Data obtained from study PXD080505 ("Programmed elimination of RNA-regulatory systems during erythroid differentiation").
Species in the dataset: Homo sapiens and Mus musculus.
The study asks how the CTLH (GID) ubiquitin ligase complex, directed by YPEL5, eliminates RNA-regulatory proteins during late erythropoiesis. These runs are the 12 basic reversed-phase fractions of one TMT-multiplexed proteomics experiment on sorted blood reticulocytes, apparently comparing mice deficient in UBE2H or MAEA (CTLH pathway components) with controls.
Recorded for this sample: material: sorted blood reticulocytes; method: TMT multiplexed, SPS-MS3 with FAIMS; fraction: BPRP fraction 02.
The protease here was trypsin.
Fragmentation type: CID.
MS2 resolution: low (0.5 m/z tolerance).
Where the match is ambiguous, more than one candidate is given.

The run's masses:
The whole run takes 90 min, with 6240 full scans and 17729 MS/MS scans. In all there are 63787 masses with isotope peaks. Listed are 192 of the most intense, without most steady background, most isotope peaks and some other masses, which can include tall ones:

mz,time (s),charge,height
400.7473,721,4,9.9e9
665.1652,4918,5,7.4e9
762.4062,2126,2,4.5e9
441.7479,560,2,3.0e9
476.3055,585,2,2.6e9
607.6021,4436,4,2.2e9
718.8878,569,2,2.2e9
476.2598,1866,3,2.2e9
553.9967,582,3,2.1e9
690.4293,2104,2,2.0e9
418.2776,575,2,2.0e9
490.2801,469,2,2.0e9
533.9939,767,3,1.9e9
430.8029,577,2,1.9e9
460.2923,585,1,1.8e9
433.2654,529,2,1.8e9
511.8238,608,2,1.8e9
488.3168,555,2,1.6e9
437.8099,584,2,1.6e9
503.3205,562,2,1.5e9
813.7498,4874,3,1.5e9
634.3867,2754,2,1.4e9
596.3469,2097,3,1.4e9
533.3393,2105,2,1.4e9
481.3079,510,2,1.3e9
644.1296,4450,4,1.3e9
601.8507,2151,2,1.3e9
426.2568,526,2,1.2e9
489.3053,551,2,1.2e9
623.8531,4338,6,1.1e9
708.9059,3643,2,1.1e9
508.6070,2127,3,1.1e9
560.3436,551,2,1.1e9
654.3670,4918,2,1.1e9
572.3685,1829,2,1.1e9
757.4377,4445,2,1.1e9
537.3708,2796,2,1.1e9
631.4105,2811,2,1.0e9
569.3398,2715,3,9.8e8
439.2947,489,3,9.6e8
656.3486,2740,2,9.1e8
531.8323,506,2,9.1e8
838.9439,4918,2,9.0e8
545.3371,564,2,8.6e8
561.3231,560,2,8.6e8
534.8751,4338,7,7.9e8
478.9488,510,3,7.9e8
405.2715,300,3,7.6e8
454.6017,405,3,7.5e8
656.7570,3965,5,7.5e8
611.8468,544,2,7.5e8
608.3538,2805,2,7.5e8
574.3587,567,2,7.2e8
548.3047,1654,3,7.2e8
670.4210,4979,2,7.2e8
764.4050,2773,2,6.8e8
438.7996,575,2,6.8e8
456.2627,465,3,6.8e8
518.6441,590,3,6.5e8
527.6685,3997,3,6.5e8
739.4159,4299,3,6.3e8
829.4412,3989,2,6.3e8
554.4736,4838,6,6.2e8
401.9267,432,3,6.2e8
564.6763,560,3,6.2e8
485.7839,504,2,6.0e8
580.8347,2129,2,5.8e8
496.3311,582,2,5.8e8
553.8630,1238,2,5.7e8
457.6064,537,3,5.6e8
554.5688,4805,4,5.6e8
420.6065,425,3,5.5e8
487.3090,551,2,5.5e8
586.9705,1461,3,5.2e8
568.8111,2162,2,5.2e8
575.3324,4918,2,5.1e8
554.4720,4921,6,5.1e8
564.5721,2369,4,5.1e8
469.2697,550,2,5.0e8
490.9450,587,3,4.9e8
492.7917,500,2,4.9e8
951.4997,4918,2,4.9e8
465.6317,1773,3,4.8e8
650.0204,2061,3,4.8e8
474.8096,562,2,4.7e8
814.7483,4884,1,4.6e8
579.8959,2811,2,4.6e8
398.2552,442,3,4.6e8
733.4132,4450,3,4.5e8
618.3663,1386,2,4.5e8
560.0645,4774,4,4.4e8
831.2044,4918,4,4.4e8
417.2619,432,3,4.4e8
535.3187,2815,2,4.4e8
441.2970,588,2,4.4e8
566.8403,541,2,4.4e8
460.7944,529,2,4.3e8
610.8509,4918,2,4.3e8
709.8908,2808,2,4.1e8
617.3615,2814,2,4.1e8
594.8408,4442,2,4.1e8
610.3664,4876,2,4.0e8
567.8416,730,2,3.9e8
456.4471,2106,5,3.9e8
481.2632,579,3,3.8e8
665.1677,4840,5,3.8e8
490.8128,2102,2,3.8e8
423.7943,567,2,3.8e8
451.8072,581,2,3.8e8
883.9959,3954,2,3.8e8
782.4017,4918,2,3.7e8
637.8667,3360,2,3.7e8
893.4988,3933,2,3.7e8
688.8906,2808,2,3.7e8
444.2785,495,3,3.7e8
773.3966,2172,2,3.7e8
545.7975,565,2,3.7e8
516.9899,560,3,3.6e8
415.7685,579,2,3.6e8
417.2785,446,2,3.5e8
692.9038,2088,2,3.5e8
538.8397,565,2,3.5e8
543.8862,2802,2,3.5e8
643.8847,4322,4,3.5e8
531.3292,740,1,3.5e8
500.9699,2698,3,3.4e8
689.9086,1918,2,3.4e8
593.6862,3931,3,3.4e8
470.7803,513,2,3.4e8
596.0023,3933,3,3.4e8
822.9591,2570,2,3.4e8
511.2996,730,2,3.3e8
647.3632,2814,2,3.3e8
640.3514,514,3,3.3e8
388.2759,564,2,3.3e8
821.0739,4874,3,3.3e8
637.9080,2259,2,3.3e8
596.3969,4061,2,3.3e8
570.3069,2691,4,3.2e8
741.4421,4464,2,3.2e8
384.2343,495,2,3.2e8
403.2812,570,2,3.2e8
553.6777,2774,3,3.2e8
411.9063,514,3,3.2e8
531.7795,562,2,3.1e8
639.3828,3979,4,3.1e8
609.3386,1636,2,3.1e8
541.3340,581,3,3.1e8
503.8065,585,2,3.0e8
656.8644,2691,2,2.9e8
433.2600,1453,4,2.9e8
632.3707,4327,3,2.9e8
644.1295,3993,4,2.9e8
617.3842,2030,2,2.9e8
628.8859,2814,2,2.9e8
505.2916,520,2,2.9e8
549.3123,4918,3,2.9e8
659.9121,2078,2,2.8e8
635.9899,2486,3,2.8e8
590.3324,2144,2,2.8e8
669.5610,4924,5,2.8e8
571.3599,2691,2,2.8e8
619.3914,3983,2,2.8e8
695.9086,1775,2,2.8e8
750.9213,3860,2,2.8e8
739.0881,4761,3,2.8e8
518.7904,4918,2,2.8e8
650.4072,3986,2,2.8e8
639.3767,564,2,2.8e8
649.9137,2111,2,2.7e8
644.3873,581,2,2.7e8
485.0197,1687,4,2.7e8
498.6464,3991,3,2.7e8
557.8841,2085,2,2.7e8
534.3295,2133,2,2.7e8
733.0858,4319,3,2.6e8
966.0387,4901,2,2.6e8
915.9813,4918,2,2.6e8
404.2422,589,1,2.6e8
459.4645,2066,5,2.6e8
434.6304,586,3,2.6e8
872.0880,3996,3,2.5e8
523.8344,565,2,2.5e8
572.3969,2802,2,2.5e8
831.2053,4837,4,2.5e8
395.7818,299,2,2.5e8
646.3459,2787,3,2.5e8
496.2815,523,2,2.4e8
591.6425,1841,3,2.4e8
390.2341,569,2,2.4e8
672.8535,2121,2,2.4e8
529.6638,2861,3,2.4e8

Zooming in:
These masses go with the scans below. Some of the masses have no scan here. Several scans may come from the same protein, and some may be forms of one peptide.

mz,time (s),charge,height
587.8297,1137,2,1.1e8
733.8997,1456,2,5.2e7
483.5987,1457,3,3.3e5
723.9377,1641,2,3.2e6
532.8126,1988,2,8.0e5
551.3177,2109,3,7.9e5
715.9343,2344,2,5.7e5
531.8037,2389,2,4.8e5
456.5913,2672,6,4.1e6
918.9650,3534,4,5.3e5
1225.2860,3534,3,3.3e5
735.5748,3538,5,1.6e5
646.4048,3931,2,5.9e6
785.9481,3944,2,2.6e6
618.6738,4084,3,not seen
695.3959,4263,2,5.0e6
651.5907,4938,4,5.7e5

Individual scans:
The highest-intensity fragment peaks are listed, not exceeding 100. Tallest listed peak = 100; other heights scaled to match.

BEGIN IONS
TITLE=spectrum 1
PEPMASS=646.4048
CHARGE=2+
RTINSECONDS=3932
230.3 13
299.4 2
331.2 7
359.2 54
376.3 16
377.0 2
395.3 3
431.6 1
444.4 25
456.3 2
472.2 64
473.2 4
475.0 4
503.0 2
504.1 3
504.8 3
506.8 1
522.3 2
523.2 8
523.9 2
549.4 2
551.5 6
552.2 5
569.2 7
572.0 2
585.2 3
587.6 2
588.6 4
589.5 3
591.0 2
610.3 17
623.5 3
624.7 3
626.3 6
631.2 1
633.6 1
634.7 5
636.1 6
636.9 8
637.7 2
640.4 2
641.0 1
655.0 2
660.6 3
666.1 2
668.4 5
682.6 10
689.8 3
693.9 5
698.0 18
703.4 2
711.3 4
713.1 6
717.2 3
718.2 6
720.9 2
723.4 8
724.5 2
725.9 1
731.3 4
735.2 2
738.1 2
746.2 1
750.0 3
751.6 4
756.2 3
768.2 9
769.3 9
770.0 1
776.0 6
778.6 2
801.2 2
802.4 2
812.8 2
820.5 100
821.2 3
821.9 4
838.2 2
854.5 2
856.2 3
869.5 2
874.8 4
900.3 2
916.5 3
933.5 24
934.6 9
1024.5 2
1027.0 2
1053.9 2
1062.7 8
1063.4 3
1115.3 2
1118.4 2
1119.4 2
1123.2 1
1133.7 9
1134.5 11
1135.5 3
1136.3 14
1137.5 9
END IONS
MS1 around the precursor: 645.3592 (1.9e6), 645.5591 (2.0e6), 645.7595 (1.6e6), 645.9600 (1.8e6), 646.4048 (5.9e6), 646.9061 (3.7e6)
ID: [+229.1629]-ELPLSFK[+229.1629]
How sure: possible
Alternatives: [+229.1629]-ELPISFK[+229.1629] [possible]
The I/L forms fit the peaks equally well.
From: Collagen alpha-1(XXIV) chain (Col24a1, Q30D77) (or a close relative)
Ions assigned (top candidate): y1 at 376.3, y2 at 523.2, y3 at 610.3, y4 at 723.4, y5 at 820.5, y6 at 933.5, b1 at 359.2, b2 at 472.2, b3 at 569.2, b4 at 682.6, b5 at 769.3, b5-18 at 751.6, a1 at 331.2, a2 at 444.4, b2 iso1 at 473.2, y4 iso1 at 724.5, y6 iso1 at 934.6

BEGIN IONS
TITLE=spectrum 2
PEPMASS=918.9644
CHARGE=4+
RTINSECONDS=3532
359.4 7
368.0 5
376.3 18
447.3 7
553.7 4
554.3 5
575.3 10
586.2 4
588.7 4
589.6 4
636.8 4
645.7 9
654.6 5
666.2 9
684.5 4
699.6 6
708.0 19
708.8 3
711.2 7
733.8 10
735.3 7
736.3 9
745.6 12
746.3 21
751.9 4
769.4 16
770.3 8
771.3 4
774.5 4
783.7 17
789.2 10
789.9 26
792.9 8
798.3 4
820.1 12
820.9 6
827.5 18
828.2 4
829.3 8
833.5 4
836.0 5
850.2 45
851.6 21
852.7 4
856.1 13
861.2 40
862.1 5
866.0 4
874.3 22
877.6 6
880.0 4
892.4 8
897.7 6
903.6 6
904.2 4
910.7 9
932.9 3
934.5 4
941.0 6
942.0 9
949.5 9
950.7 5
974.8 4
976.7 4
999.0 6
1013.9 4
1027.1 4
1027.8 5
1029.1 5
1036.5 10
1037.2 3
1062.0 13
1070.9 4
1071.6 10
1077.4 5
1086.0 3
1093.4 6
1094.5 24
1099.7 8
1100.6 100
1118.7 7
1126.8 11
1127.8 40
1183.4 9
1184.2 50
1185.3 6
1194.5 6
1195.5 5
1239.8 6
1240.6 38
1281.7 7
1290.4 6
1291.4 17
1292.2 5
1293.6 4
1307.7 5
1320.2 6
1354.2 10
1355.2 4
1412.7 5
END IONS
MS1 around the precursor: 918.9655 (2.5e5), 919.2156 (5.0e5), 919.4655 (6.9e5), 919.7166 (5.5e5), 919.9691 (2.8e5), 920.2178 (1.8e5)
ID: [+229.1629]-GTEGHQGPLTC[+57.0215]VATNQDGSLILTGSVDC[+57.0215]QAK[+229.1629]
How sure: confident
From: Angio-associated migratory cell protein (Aamp, J3QN89)
Ions assigned: y1 at 376.3, y2 at 447.3, y3 at 575.3, y4 at 735.3, y5 at 850.2, y6 at 949.5, y7 at 1036.5, y8 at 1093.4, y9 at 1194.5, y10 at 1307.7, b12^2 at 733.8, b13^2 at 769.4, b14^2 at 820.1, b16^2 at 941.0, b18^2 at 1027.1, b20^2 at 1126.8, b21^2 at 1183.4, b19-17^2 or b19-18^2 at 1062.0, y9 iso1 at 1195.5

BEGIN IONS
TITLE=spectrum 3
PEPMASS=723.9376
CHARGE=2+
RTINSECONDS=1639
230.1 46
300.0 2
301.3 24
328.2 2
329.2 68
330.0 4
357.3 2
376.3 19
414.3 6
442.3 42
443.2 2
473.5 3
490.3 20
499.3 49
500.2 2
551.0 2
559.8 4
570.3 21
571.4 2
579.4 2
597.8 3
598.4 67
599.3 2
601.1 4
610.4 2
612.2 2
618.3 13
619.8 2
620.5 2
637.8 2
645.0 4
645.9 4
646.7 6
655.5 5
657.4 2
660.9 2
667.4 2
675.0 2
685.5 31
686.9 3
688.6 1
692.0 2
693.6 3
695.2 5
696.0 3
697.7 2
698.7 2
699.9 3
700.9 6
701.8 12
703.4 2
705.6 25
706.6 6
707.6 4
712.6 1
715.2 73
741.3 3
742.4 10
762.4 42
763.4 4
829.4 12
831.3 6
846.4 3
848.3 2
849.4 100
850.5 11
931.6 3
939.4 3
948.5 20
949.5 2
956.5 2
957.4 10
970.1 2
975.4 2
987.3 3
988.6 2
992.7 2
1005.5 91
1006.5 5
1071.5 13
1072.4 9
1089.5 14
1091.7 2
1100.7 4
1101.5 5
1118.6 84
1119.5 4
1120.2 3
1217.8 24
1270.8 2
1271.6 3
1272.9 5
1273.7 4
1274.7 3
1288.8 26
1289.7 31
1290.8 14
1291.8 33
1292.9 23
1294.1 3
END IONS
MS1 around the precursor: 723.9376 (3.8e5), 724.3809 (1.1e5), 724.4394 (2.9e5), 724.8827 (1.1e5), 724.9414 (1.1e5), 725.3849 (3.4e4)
ID: [+229.1629]-VLGVSGSQNK[+229.1629]
How sure: confident
From: Cytosolic phospholipase A2 (Pla2g4a, P47713)
Ions assigned: y1 at 376.3, y2 at 490.3, y3 at 618.3, y5 at 762.4, y6 at 849.4, y7 at 948.5, y8 at 1005.5, y9 at 1118.6, b1 at 329.2, b2 at 442.3, b3 at 499.3, b4 at 598.4, b5 at 685.5, b6 at 742.4, b7 at 829.4, b9 at 1071.5, y7-17 at 931.6, b5-18 at 667.4, a1 at 301.3, a2 at 414.3, a4 at 570.3, a5 at 657.4, precursor-18^2 at 715.2, b2 iso1 at 443.2, b3 iso1 at 500.2, b4 iso1 at 599.3, y5 iso1 at 763.4, y6 iso1 at 850.5, y7 iso1 at 949.5, y8 iso1 at 1006.5, b9 iso1 at 1072.4, y9 iso1 at 1119.5

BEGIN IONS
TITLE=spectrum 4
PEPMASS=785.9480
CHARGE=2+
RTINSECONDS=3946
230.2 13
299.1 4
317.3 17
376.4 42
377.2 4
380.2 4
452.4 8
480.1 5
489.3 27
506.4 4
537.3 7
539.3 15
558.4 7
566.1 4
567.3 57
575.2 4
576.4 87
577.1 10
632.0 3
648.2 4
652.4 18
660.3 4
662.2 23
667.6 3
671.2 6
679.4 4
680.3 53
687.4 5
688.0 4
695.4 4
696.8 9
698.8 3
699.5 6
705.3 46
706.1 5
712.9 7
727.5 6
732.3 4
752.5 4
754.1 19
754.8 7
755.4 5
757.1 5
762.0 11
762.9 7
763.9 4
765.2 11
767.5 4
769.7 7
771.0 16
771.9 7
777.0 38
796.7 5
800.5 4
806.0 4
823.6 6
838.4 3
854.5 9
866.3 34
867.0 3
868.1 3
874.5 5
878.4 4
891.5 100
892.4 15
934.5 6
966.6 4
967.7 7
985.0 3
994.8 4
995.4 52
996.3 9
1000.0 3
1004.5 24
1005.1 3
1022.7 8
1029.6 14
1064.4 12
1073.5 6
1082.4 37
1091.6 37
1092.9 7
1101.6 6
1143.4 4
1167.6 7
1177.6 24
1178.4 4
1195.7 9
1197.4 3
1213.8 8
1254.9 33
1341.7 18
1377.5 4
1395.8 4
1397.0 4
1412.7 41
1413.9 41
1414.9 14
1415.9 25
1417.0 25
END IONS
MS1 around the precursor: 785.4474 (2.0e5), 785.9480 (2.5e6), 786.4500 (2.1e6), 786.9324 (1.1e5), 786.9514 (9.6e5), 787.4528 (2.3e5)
ID: [+229.1629]-SYSIWESIK[+229.1629]
How sure: confident
From: Bifunctional glutamate/proline--tRNA ligase (Eprs1, Q8CGC7)
Ions assigned: y1 at 376.4, y2 at 489.3, y3 at 576.4, y4 at 705.3, y5 at 891.5, y6 at 1004.5, y7 at 1091.6, y8 at 1254.9, b1 at 317.3, b2 at 480.1, b3 at 567.3, b4 at 680.3, b5 at 866.3, b6 at 995.4, b7 at 1082.4, b8 at 1195.7, y3-18 at 558.4, y4-18 at 687.4, y5-17 at 874.5, b4-18 at 662.2, b7-18 at 1064.4, b8-18 at 1177.6, a2 at 452.4, a3 at 539.3, a4 at 652.4, a5 at 838.4, precursor-18^2 at 777.0, y1 iso1 at 377.2, y5 iso1 at 892.4, b6 iso1 at 996.3

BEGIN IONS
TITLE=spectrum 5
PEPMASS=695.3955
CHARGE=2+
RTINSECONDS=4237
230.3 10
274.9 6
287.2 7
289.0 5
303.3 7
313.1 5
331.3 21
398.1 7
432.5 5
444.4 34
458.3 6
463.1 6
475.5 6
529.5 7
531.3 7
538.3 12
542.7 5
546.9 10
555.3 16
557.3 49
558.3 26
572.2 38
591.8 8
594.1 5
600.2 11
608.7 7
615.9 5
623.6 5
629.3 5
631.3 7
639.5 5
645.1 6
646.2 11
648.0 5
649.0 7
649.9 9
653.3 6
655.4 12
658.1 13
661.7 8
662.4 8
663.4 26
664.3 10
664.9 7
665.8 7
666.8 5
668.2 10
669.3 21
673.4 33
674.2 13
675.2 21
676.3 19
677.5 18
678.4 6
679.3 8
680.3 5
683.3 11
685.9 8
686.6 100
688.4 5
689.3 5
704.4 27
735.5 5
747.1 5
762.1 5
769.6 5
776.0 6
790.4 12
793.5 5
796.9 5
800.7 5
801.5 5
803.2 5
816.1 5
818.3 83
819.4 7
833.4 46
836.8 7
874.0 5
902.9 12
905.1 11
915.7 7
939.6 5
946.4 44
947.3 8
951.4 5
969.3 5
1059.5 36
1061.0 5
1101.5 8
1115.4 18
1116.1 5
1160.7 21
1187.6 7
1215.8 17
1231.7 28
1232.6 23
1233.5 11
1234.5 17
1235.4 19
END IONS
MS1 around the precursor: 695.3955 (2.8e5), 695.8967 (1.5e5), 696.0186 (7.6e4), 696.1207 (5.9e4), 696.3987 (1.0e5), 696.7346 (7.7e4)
ID: [+229.1629]-TLLFNPWNR
How sure: confident
From: Protein 4.2 (Epb42, P49222)
Ions assigned: y2 at 289.0, y4 at 572.2, y6 at 833.4, y7 at 946.4, y8 at 1059.5, b1 at 331.3, b2 at 444.4, b3 at 557.3, b4 at 704.4, b5 at 818.3, b6 at 915.7, b7 at 1101.5, b8 at 1215.8, y4-17 at 555.3, y5-17 at 669.3, b5-17 at 801.5, a1 at 303.3, a3 at 529.5, precursor-18^2 at 686.6, b5 iso1 at 819.4, y7 iso1 at 947.3

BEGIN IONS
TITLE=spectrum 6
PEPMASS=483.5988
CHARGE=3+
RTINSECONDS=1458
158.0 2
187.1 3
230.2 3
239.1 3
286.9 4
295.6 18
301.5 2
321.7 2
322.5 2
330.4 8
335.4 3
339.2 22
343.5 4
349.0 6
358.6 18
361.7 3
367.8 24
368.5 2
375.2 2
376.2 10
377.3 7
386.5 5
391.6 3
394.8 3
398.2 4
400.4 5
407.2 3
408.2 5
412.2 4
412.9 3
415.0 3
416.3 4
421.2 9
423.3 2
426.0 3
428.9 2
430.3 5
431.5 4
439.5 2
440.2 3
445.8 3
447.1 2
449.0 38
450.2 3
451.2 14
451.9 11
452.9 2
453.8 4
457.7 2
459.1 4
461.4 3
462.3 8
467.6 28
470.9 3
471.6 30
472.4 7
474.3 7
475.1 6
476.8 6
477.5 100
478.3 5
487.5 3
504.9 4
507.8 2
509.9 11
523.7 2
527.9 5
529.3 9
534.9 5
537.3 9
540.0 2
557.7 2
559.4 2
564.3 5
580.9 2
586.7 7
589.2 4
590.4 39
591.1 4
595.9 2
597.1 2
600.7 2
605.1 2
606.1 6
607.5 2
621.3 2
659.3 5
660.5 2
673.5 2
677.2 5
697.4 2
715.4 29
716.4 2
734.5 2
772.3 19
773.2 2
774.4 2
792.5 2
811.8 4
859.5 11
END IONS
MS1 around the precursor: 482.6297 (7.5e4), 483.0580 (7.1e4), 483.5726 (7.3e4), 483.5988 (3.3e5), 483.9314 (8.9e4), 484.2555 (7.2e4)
ID: [+229.1629]-LGEGEGSMT[-18.0106]K[+229.1629]
How sure: likely
Alternatives: [+229.1629]-LGEGEGS[-18.0106]MTK[+229.1629] [unlikely]
The doubt is over which residue is modified.
From: Sorting nexin-5 (Snx5, Q9D8U8) (or a close relative), if the peptide is right
Ions assigned (top candidate): y1 at 376.2, y3 at 590.4, y3^2 at 295.6, y4^2 at 339.2, y5^2 at 367.8, b2 at 400.4, b3 at 529.3, b5 at 715.4, b6 at 772.3, b7 at 859.5, b9^2 at 537.3, y7-18^2 at 451.9, b7-18^2 at 421.2, b5^2 or y5-18^2 at 358.6, precursor-18^3 at 477.5, b5 iso1 at 716.4, b6 iso1 at 773.2

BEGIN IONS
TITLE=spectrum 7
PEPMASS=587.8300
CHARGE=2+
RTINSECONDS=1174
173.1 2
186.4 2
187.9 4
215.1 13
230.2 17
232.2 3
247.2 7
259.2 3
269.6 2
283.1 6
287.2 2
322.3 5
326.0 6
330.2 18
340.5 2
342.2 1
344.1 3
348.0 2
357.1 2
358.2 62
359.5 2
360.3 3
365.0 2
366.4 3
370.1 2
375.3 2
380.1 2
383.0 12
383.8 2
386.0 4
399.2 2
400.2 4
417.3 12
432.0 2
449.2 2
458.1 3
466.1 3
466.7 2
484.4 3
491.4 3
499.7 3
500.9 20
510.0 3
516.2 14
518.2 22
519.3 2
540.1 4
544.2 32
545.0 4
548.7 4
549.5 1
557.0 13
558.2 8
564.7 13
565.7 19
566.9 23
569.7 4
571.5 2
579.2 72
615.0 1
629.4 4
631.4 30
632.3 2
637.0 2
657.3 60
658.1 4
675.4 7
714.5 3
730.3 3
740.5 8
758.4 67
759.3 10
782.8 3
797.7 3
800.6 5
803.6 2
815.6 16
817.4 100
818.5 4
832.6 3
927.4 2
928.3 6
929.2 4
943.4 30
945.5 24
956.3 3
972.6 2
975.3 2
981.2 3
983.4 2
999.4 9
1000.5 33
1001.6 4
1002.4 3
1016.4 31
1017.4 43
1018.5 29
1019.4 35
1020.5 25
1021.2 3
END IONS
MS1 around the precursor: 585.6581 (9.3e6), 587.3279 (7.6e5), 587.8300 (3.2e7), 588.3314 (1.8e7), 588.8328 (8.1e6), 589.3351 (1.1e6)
ID: [+229.1629]-QWLTGQGR
How sure: confident
From: Protein 4.2 (Epb42, P49222)
Ions assigned: y2 at 232.2, y3 at 360.3, y4 at 417.3, y5 at 518.2, y6 at 631.4, y7 at 817.4, b1 at 358.2, b2 at 544.2, b3 at 657.3, b4 at 758.4, b6 at 943.4, b7 at 1000.5, y2-17 at 215.1, b4-18 at 740.5, a1 at 330.2, a2 at 516.2, a3 at 629.4, precursor-18^2 at 579.2, y5 iso1 at 519.3, y6 iso1 at 632.3, b4 iso1 at 759.3, y7 iso1 at 818.5, b7 iso1 at 1001.6

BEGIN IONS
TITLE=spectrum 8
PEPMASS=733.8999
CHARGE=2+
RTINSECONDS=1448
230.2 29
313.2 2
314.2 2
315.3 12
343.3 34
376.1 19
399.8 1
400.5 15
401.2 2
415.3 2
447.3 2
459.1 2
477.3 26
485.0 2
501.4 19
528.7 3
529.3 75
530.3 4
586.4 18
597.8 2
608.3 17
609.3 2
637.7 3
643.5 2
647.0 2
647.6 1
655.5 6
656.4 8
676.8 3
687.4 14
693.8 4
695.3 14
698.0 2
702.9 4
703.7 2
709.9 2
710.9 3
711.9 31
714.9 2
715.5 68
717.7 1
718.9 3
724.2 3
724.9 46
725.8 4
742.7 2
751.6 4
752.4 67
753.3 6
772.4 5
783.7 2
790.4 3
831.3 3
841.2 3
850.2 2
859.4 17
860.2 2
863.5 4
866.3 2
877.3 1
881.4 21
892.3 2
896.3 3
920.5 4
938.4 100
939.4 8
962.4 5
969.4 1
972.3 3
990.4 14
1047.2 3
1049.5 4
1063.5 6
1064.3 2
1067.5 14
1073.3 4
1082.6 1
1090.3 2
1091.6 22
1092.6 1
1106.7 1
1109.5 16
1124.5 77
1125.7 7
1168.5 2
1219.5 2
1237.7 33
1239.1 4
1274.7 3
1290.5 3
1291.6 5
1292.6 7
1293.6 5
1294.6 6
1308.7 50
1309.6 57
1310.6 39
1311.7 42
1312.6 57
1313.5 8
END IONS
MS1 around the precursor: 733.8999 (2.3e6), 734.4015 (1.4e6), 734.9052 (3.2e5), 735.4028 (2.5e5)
ID: [+229.1629]-LGEGEGSMTK[+229.1629]
How sure: confident
From: Sorting nexin-5 (Snx5, Q9D8U8) (or a close relative)
Ions assigned: y1 at 376.1, y2 at 477.3, y3 at 608.3, y4 at 695.3, y5 at 752.4, y6 at 881.4, y7 at 938.4, y8 at 1067.5, y9 at 1124.5, b1 at 343.3, b2 at 400.5, b3 at 529.3, b4 at 586.4, b5 at 715.5, b6 at 772.4, b7 at 859.4, b8 at 990.4, b9 at 1091.6, y6-18 at 863.5, y7-18 at 920.5, y8-18 at 1049.5, a1 at 315.3, a3 at 501.4, a5 at 687.4, precursor-18^2 at 724.9, b3 iso1 at 530.3, y3 iso1 at 609.3, y5 iso1 at 753.3, b7 iso1 at 860.2, y7 iso1 at 939.4, b9 iso1 at 1092.6, y9 iso1 at 1125.7

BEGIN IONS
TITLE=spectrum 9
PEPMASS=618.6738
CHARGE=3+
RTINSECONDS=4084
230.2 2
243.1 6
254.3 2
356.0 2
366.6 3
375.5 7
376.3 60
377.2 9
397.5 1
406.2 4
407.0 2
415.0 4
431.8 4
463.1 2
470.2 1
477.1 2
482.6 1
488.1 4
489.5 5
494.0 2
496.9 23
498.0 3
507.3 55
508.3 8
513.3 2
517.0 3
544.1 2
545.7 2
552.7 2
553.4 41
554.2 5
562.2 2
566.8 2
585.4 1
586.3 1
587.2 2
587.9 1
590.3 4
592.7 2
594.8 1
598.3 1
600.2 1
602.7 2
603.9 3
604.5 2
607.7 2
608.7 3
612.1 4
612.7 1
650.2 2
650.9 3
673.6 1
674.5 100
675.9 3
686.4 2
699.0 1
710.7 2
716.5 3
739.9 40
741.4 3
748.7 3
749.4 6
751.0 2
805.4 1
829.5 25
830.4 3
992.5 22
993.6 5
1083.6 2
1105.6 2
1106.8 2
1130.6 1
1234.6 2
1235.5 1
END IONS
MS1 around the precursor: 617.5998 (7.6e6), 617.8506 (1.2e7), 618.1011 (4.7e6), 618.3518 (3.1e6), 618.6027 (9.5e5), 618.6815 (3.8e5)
ID: [+229.1629]-ENNELYLELMK[+229.1629]
How sure: confident
From: Centrosomal protein of 135 kDa (Cep135, Q6P5D4)
Ions assigned: y1 at 376.3, y2 at 507.3, y4 at 749.4, y5^2 at 431.8, b4 at 716.5, b5 at 829.5, b6 at 992.5, b6^2 at 496.9, b7 at 1105.6, b7^2 at 553.4, b8 at 1234.6, b9^2 at 674.5, b10^2 at 739.9, y1 iso1 at 377.2, y2 iso1 at 508.3, b5 iso1 at 830.4, b6 iso1 at 993.6, b8 iso1 at 1235.5

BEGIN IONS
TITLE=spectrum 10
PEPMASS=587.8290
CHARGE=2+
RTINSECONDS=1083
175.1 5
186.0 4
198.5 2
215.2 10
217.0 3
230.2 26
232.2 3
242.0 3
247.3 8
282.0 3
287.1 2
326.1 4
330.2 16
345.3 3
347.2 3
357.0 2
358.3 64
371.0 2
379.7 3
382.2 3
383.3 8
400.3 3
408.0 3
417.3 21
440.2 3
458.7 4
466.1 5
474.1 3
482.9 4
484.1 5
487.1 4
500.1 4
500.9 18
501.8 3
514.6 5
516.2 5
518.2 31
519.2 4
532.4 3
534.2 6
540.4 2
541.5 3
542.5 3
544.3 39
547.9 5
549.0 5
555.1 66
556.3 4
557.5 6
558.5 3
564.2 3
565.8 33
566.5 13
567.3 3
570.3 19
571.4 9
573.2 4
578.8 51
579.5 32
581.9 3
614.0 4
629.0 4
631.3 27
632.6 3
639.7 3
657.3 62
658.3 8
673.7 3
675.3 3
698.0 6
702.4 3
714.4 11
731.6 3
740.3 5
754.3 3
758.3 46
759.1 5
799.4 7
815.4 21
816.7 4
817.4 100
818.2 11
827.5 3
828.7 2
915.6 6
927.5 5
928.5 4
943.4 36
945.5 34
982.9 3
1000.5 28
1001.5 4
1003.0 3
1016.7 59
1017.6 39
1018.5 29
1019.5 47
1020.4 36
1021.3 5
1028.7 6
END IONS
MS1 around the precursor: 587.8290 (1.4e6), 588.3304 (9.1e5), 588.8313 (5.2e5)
The same precursor as scan 7, but 2 min earlier. Shared peaks include scan 7's b4, b6, b7, y2, y4, y5, y6 and y7.
ID: [+229.1629]-QWLTGQGR
How sure: confident
From: Protein 4.2 (Epb42, P49222)
Ions assigned: y1 at 175.1, y2 at 232.2, y4 at 417.3, y5 at 518.2, y6 at 631.3, y7 at 817.4, b1 at 358.3, b2 at 544.3, b3 at 657.3, b4 at 758.3, b5 at 815.4, b6 at 943.4, b7 at 1000.5, y7-18 at 799.4, b4-18 at 740.3, a1 at 330.2, a2 at 516.2, precursor-18^2 at 578.8, y5 iso1 at 519.2, b3 iso1 at 658.3, b4 iso1 at 759.1, b7 iso1 at 1001.5

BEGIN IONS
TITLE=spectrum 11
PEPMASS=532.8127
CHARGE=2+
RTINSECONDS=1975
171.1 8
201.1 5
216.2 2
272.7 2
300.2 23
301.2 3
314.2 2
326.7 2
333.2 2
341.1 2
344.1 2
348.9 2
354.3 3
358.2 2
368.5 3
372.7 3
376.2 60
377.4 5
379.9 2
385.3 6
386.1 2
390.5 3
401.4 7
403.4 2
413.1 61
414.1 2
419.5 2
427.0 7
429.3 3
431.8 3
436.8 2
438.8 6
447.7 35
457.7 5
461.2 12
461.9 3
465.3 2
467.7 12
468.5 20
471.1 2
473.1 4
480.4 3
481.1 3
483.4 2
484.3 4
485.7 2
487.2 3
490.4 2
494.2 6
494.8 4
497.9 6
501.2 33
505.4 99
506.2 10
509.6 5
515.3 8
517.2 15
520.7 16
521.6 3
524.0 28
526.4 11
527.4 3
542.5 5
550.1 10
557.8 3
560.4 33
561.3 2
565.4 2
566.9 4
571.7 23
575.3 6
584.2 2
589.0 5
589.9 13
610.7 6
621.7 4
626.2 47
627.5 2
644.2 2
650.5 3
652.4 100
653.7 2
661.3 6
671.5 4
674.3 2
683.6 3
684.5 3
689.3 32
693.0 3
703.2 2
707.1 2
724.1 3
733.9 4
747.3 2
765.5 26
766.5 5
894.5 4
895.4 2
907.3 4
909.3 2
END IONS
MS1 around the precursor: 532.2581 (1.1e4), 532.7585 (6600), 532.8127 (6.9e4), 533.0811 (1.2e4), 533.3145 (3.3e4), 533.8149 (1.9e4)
ID: VAELFEK[+229.1629]
How sure: confident
From: Sorting nexin-5 (Snx5, Q9D8U8)
Ions assigned: y1 at 376.2, y2 at 505.4, y3 at 652.4, y4 at 765.5, y5 at 894.5, y5^2 at 447.7, b2 at 171.1, b3 at 300.2, b4 at 413.1, b5 at 560.4, b6 at 689.3, precursor-18^2 at 524.0, y1 iso1 at 377.4, b4 iso1 at 414.1, y2 iso1 at 506.2, b5 iso1 at 561.3, y4 iso1 at 766.5, y5 iso1 at 895.4

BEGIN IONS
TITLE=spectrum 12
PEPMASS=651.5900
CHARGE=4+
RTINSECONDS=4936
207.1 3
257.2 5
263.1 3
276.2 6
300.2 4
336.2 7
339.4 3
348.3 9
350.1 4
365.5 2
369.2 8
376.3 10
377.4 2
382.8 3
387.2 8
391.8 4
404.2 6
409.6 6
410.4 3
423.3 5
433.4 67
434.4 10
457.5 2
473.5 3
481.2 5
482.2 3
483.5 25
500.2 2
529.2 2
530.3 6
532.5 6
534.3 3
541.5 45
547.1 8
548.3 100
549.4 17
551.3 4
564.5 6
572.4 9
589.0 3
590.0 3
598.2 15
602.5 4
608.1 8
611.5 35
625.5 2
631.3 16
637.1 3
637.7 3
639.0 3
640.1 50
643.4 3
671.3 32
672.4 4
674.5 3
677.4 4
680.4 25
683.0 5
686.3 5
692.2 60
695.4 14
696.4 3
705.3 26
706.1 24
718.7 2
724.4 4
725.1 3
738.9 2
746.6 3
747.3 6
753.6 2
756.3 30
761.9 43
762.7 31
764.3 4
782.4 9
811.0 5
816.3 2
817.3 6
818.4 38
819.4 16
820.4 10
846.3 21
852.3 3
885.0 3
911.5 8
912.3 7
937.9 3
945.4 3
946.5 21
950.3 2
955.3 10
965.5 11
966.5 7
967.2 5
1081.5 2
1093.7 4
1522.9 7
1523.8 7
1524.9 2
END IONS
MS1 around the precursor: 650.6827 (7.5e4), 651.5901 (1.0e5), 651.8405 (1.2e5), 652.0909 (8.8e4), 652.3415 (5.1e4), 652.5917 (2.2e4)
ID: [+229.1629]-ENVVFFQQGMLPAMSFDGK[+229.1629]
How sure: confident
From: UDP-N-acetylhexosamine pyrophosphorylase (Uap1, Q91YN5)
Ions assigned: y1 at 376.3, y2 at 433.4, y3 at 548.3, y4 at 695.4, y4^2 at 348.3, y5 at 782.4, y8 at 1081.5, y8^2 at 541.5, y9^2 at 598.2, y11^2 at 692.2, y12^2 at 756.3, b3 at 572.4, b4 at 671.3, b5 at 818.4, b6 at 965.5, b6^2 at 483.5, b7 at 1093.7, b8^2 at 611.5, b9^2 at 640.1, b10^2 at 705.3, b11^2 at 761.9, b13^2 at 846.3, b14^2 at 911.5, b15^2 at 955.3, y3-18 at 530.3, y4-18 at 677.4, y5-18 at 764.3, b9-18^2 or b9-17^2 at 631.3, y1 iso1 at 377.4, y2 iso1 at 434.4, y3 iso1 at 549.4, b4 iso1 at 672.4, b5 iso1 at 819.4

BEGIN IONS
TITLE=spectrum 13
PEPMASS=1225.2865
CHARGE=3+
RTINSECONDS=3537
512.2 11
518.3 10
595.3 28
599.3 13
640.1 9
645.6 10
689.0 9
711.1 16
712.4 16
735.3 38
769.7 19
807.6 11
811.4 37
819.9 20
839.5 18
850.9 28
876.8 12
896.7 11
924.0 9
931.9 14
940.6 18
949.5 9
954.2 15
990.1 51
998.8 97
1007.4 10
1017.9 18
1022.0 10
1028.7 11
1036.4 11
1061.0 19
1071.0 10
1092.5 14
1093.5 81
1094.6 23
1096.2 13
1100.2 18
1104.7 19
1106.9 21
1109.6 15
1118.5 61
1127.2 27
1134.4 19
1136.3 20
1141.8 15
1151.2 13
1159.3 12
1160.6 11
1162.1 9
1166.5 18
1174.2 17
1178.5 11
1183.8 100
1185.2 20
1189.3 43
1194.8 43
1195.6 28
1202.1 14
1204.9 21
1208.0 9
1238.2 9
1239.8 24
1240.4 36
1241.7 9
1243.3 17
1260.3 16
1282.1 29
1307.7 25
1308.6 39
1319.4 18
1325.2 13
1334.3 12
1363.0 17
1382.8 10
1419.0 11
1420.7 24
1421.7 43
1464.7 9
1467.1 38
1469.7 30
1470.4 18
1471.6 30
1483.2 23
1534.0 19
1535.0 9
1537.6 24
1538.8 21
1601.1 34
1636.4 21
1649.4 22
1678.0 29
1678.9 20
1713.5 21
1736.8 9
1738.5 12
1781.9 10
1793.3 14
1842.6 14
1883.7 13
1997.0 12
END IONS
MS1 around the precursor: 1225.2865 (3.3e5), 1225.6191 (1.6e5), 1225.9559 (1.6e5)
ID: [+229.1629]-GTEGHQGPLTC[+57.0215]VATNQDGSLILTGSVDC[+57.0215]QAK[+229.1629] with an M+1 precursor
How sure: confident
From: Angio-associated migratory cell protein (Aamp, J3QN89)
Ions assigned: y4 at 735.3, y6 at 949.5, y7 at 1036.4, y8 at 1093.5, y9 at 1194.8, y10 at 1307.7, y11 at 1420.7, y12 at 1534.0, y14 at 1678.0, b6 at 839.5, b17^2 at 998.8, b20^2 at 1127.2, b21^2 at 1183.8, b22^2 at 1240.4, b24^2 at 1319.4, b25^2 at 1363.0, b27^2 at 1469.7, b30^2 at 1649.4, y8 iso1 at 1094.6, y9 iso1 at 1195.6, y12 iso1 at 1535.0, y14 iso1 at 1678.9

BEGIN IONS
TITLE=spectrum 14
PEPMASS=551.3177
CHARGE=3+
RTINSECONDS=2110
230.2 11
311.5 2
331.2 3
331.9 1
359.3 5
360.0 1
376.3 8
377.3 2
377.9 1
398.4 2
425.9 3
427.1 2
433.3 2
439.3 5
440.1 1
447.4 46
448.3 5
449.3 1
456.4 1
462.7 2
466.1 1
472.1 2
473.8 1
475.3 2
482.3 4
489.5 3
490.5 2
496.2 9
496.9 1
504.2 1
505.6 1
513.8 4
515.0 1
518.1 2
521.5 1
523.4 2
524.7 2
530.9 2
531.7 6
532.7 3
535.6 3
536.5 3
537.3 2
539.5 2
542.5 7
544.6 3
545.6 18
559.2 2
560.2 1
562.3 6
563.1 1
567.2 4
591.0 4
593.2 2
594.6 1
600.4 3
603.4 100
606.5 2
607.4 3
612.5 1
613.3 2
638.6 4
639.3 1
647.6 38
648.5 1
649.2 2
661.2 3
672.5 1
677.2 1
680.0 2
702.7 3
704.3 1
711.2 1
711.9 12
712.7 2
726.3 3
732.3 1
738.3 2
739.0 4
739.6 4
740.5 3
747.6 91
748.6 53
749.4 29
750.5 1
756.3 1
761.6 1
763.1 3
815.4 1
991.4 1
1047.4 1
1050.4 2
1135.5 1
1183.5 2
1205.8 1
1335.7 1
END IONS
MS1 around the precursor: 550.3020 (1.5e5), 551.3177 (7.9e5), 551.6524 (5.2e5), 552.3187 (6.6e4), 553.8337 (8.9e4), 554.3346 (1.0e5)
ID: unidentified

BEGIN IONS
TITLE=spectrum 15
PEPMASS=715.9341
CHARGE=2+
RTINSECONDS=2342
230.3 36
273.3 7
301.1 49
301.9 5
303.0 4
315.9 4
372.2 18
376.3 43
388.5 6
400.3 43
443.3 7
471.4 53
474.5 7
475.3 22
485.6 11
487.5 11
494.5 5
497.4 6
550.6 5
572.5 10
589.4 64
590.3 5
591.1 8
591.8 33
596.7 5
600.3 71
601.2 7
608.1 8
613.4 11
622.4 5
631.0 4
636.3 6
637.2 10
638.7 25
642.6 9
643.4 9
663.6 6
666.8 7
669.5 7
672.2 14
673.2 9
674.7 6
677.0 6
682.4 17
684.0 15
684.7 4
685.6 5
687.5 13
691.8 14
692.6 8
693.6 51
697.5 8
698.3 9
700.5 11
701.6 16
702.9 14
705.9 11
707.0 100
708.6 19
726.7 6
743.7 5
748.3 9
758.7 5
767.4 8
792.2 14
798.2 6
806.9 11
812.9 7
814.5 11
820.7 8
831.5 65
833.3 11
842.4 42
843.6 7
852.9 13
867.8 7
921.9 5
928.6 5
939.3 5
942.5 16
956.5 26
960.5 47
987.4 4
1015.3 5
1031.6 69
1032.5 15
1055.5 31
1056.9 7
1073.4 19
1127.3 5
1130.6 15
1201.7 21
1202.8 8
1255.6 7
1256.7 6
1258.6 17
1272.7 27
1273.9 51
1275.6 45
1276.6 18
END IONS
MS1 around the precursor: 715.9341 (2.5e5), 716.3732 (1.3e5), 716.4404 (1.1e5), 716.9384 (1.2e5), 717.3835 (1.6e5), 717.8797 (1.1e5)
ID: [+229.1629]-AVAELENVK[+229.1629]
How sure: confident
From: Centrosomal protein of 135 kDa (Cep135, Q6P5D4)
Ions assigned: y1 at 376.3, y2 at 475.3, y3 at 589.4, y5 at 831.5, y6 at 960.5, y7 at 1031.6, y8 at 1130.6, b1 at 301.1, b2 at 400.3, b3 at 471.4, b4 at 600.3, b6 at 842.4, b7 at 956.5, b8 at 1055.5, y6-18 at 942.5, a1 at 273.3, a2 at 372.2, a3 at 443.3, a7 at 928.6, precursor-18^2 at 707.0, y3 iso1 at 590.3, b4 iso1 at 601.2, b6 iso1 at 843.6, y7 iso1 at 1032.5

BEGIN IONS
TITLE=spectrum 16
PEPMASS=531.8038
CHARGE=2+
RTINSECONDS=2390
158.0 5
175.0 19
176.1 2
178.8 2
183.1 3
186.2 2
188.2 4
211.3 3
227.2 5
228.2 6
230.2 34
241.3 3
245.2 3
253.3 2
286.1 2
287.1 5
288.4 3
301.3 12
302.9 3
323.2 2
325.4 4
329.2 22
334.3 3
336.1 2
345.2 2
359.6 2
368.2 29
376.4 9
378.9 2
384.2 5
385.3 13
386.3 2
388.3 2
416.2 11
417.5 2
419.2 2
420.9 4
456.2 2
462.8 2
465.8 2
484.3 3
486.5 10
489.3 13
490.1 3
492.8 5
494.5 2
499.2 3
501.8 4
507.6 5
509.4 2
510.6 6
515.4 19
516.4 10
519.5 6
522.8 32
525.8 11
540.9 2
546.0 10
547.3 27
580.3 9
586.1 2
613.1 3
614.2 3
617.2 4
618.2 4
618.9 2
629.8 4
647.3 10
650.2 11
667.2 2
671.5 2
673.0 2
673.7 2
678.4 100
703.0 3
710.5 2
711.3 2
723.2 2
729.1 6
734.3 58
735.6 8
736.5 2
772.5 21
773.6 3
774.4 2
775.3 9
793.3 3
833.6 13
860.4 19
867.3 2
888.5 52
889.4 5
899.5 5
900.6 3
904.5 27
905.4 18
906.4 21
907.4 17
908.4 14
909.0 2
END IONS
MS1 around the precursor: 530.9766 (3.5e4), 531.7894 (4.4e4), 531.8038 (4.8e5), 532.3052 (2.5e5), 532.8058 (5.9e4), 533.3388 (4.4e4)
ID: [+229.1629]-VSMMPLR
How sure: confident
From: Autophagy-related protein 2 homolog A (Atg2a, Q6P4T0)
Ions assigned: y1 at 175.0, y3 at 385.3, y5 at 647.3, y6 at 734.3, b1 at 329.2, b2 at 416.2, b3 at 547.3, b4 at 678.4, b5 at 775.3, b6 at 888.5, y3-17 at 368.2, a1 at 301.3, a2 at 388.3, precursor-18^2 at 522.8, y3 iso1 at 386.3, b6 iso1 at 889.4

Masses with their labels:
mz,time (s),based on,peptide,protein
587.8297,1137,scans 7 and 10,[+229.1629]-QWLTGQGR,Epb42
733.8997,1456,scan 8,[+229.1629]-LGEGEGSMTK[+229.1629],Snx5 (or a close relative)
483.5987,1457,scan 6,[+229.1629]-LGEGEGSMT[-18.0106]K[+229.1629] (uncertain),"Snx5 (or a close relative), if the peptide is right"
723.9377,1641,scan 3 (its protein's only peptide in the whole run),[+229.1629]-VLGVSGSQNK[+229.1629],Pla2g4a (rests on one peptide)
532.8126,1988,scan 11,VAELFEK[+229.1629],Snx5
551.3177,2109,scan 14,unlabelled,-
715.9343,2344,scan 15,[+229.1629]-AVAELENVK[+229.1629],Cep135
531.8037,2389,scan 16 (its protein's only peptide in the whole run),[+229.1629]-VSMMPLR,Atg2a (rests on one peptide)
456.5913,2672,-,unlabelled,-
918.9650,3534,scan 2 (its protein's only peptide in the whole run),[+229.1629]-GTEGHQGPLTC[+57.0215]VATNQDGSLILTGSVDC[+57.0215]QAK[+229.1629],Aamp (rests on one peptide)
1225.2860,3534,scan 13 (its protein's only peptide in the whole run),[+229.1629]-GTEGHQGPLTC[+57.0215]VATNQDGSLILTGSVDC[+57.0215]QAK[+229.1629] with an M+1 precursor,Aamp (rests on one peptide)
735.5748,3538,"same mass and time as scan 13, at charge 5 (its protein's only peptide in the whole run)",[+229.1629]-GTEGHQGPLTC[+57.0215]VATNQDGSLILTGSVDC[+57.0215]QAK[+229.1629] with an M+1 precursor,Aamp (rests on one peptide)
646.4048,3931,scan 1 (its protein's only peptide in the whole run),[+229.1629]-ELPLSFK[+229.1629] (I or L uncertain),Col24a1 (or a close relative) (rests on one peptide)
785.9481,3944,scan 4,[+229.1629]-SYSIWESIK[+229.1629],Eprs1
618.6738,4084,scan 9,[+229.1629]-ENNELYLELMK[+229.1629],Cep135
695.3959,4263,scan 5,[+229.1629]-TLLFNPWNR,Epb42
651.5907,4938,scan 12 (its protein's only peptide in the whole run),[+229.1629]-ENVVFFQQGMLPAMSFDGK[+229.1629],Uap1 (rests on one peptide)

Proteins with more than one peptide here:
- Scans 5, 7 and 10: 2 peptides of Protein 4.2 (Epb42, P49222). These scans cover residues 135-143 and 254-261 of its 691 residues.
- Scans 8 and 11: 2 peptides of Sorting nexin-5 (Snx5, Q9D8U8). These scans cover residues 109-118 and 269-275 of its 404 residues. 1 of the peptides could also come from a close relative. Scan 6 may belong here too.
- Scans 9 and 15: 2 peptides of Centrosomal protein of 135 kDa (Cep135, Q6P5D4). These scans cover residues 81-91 and 1005-1013 of its 1140 residues.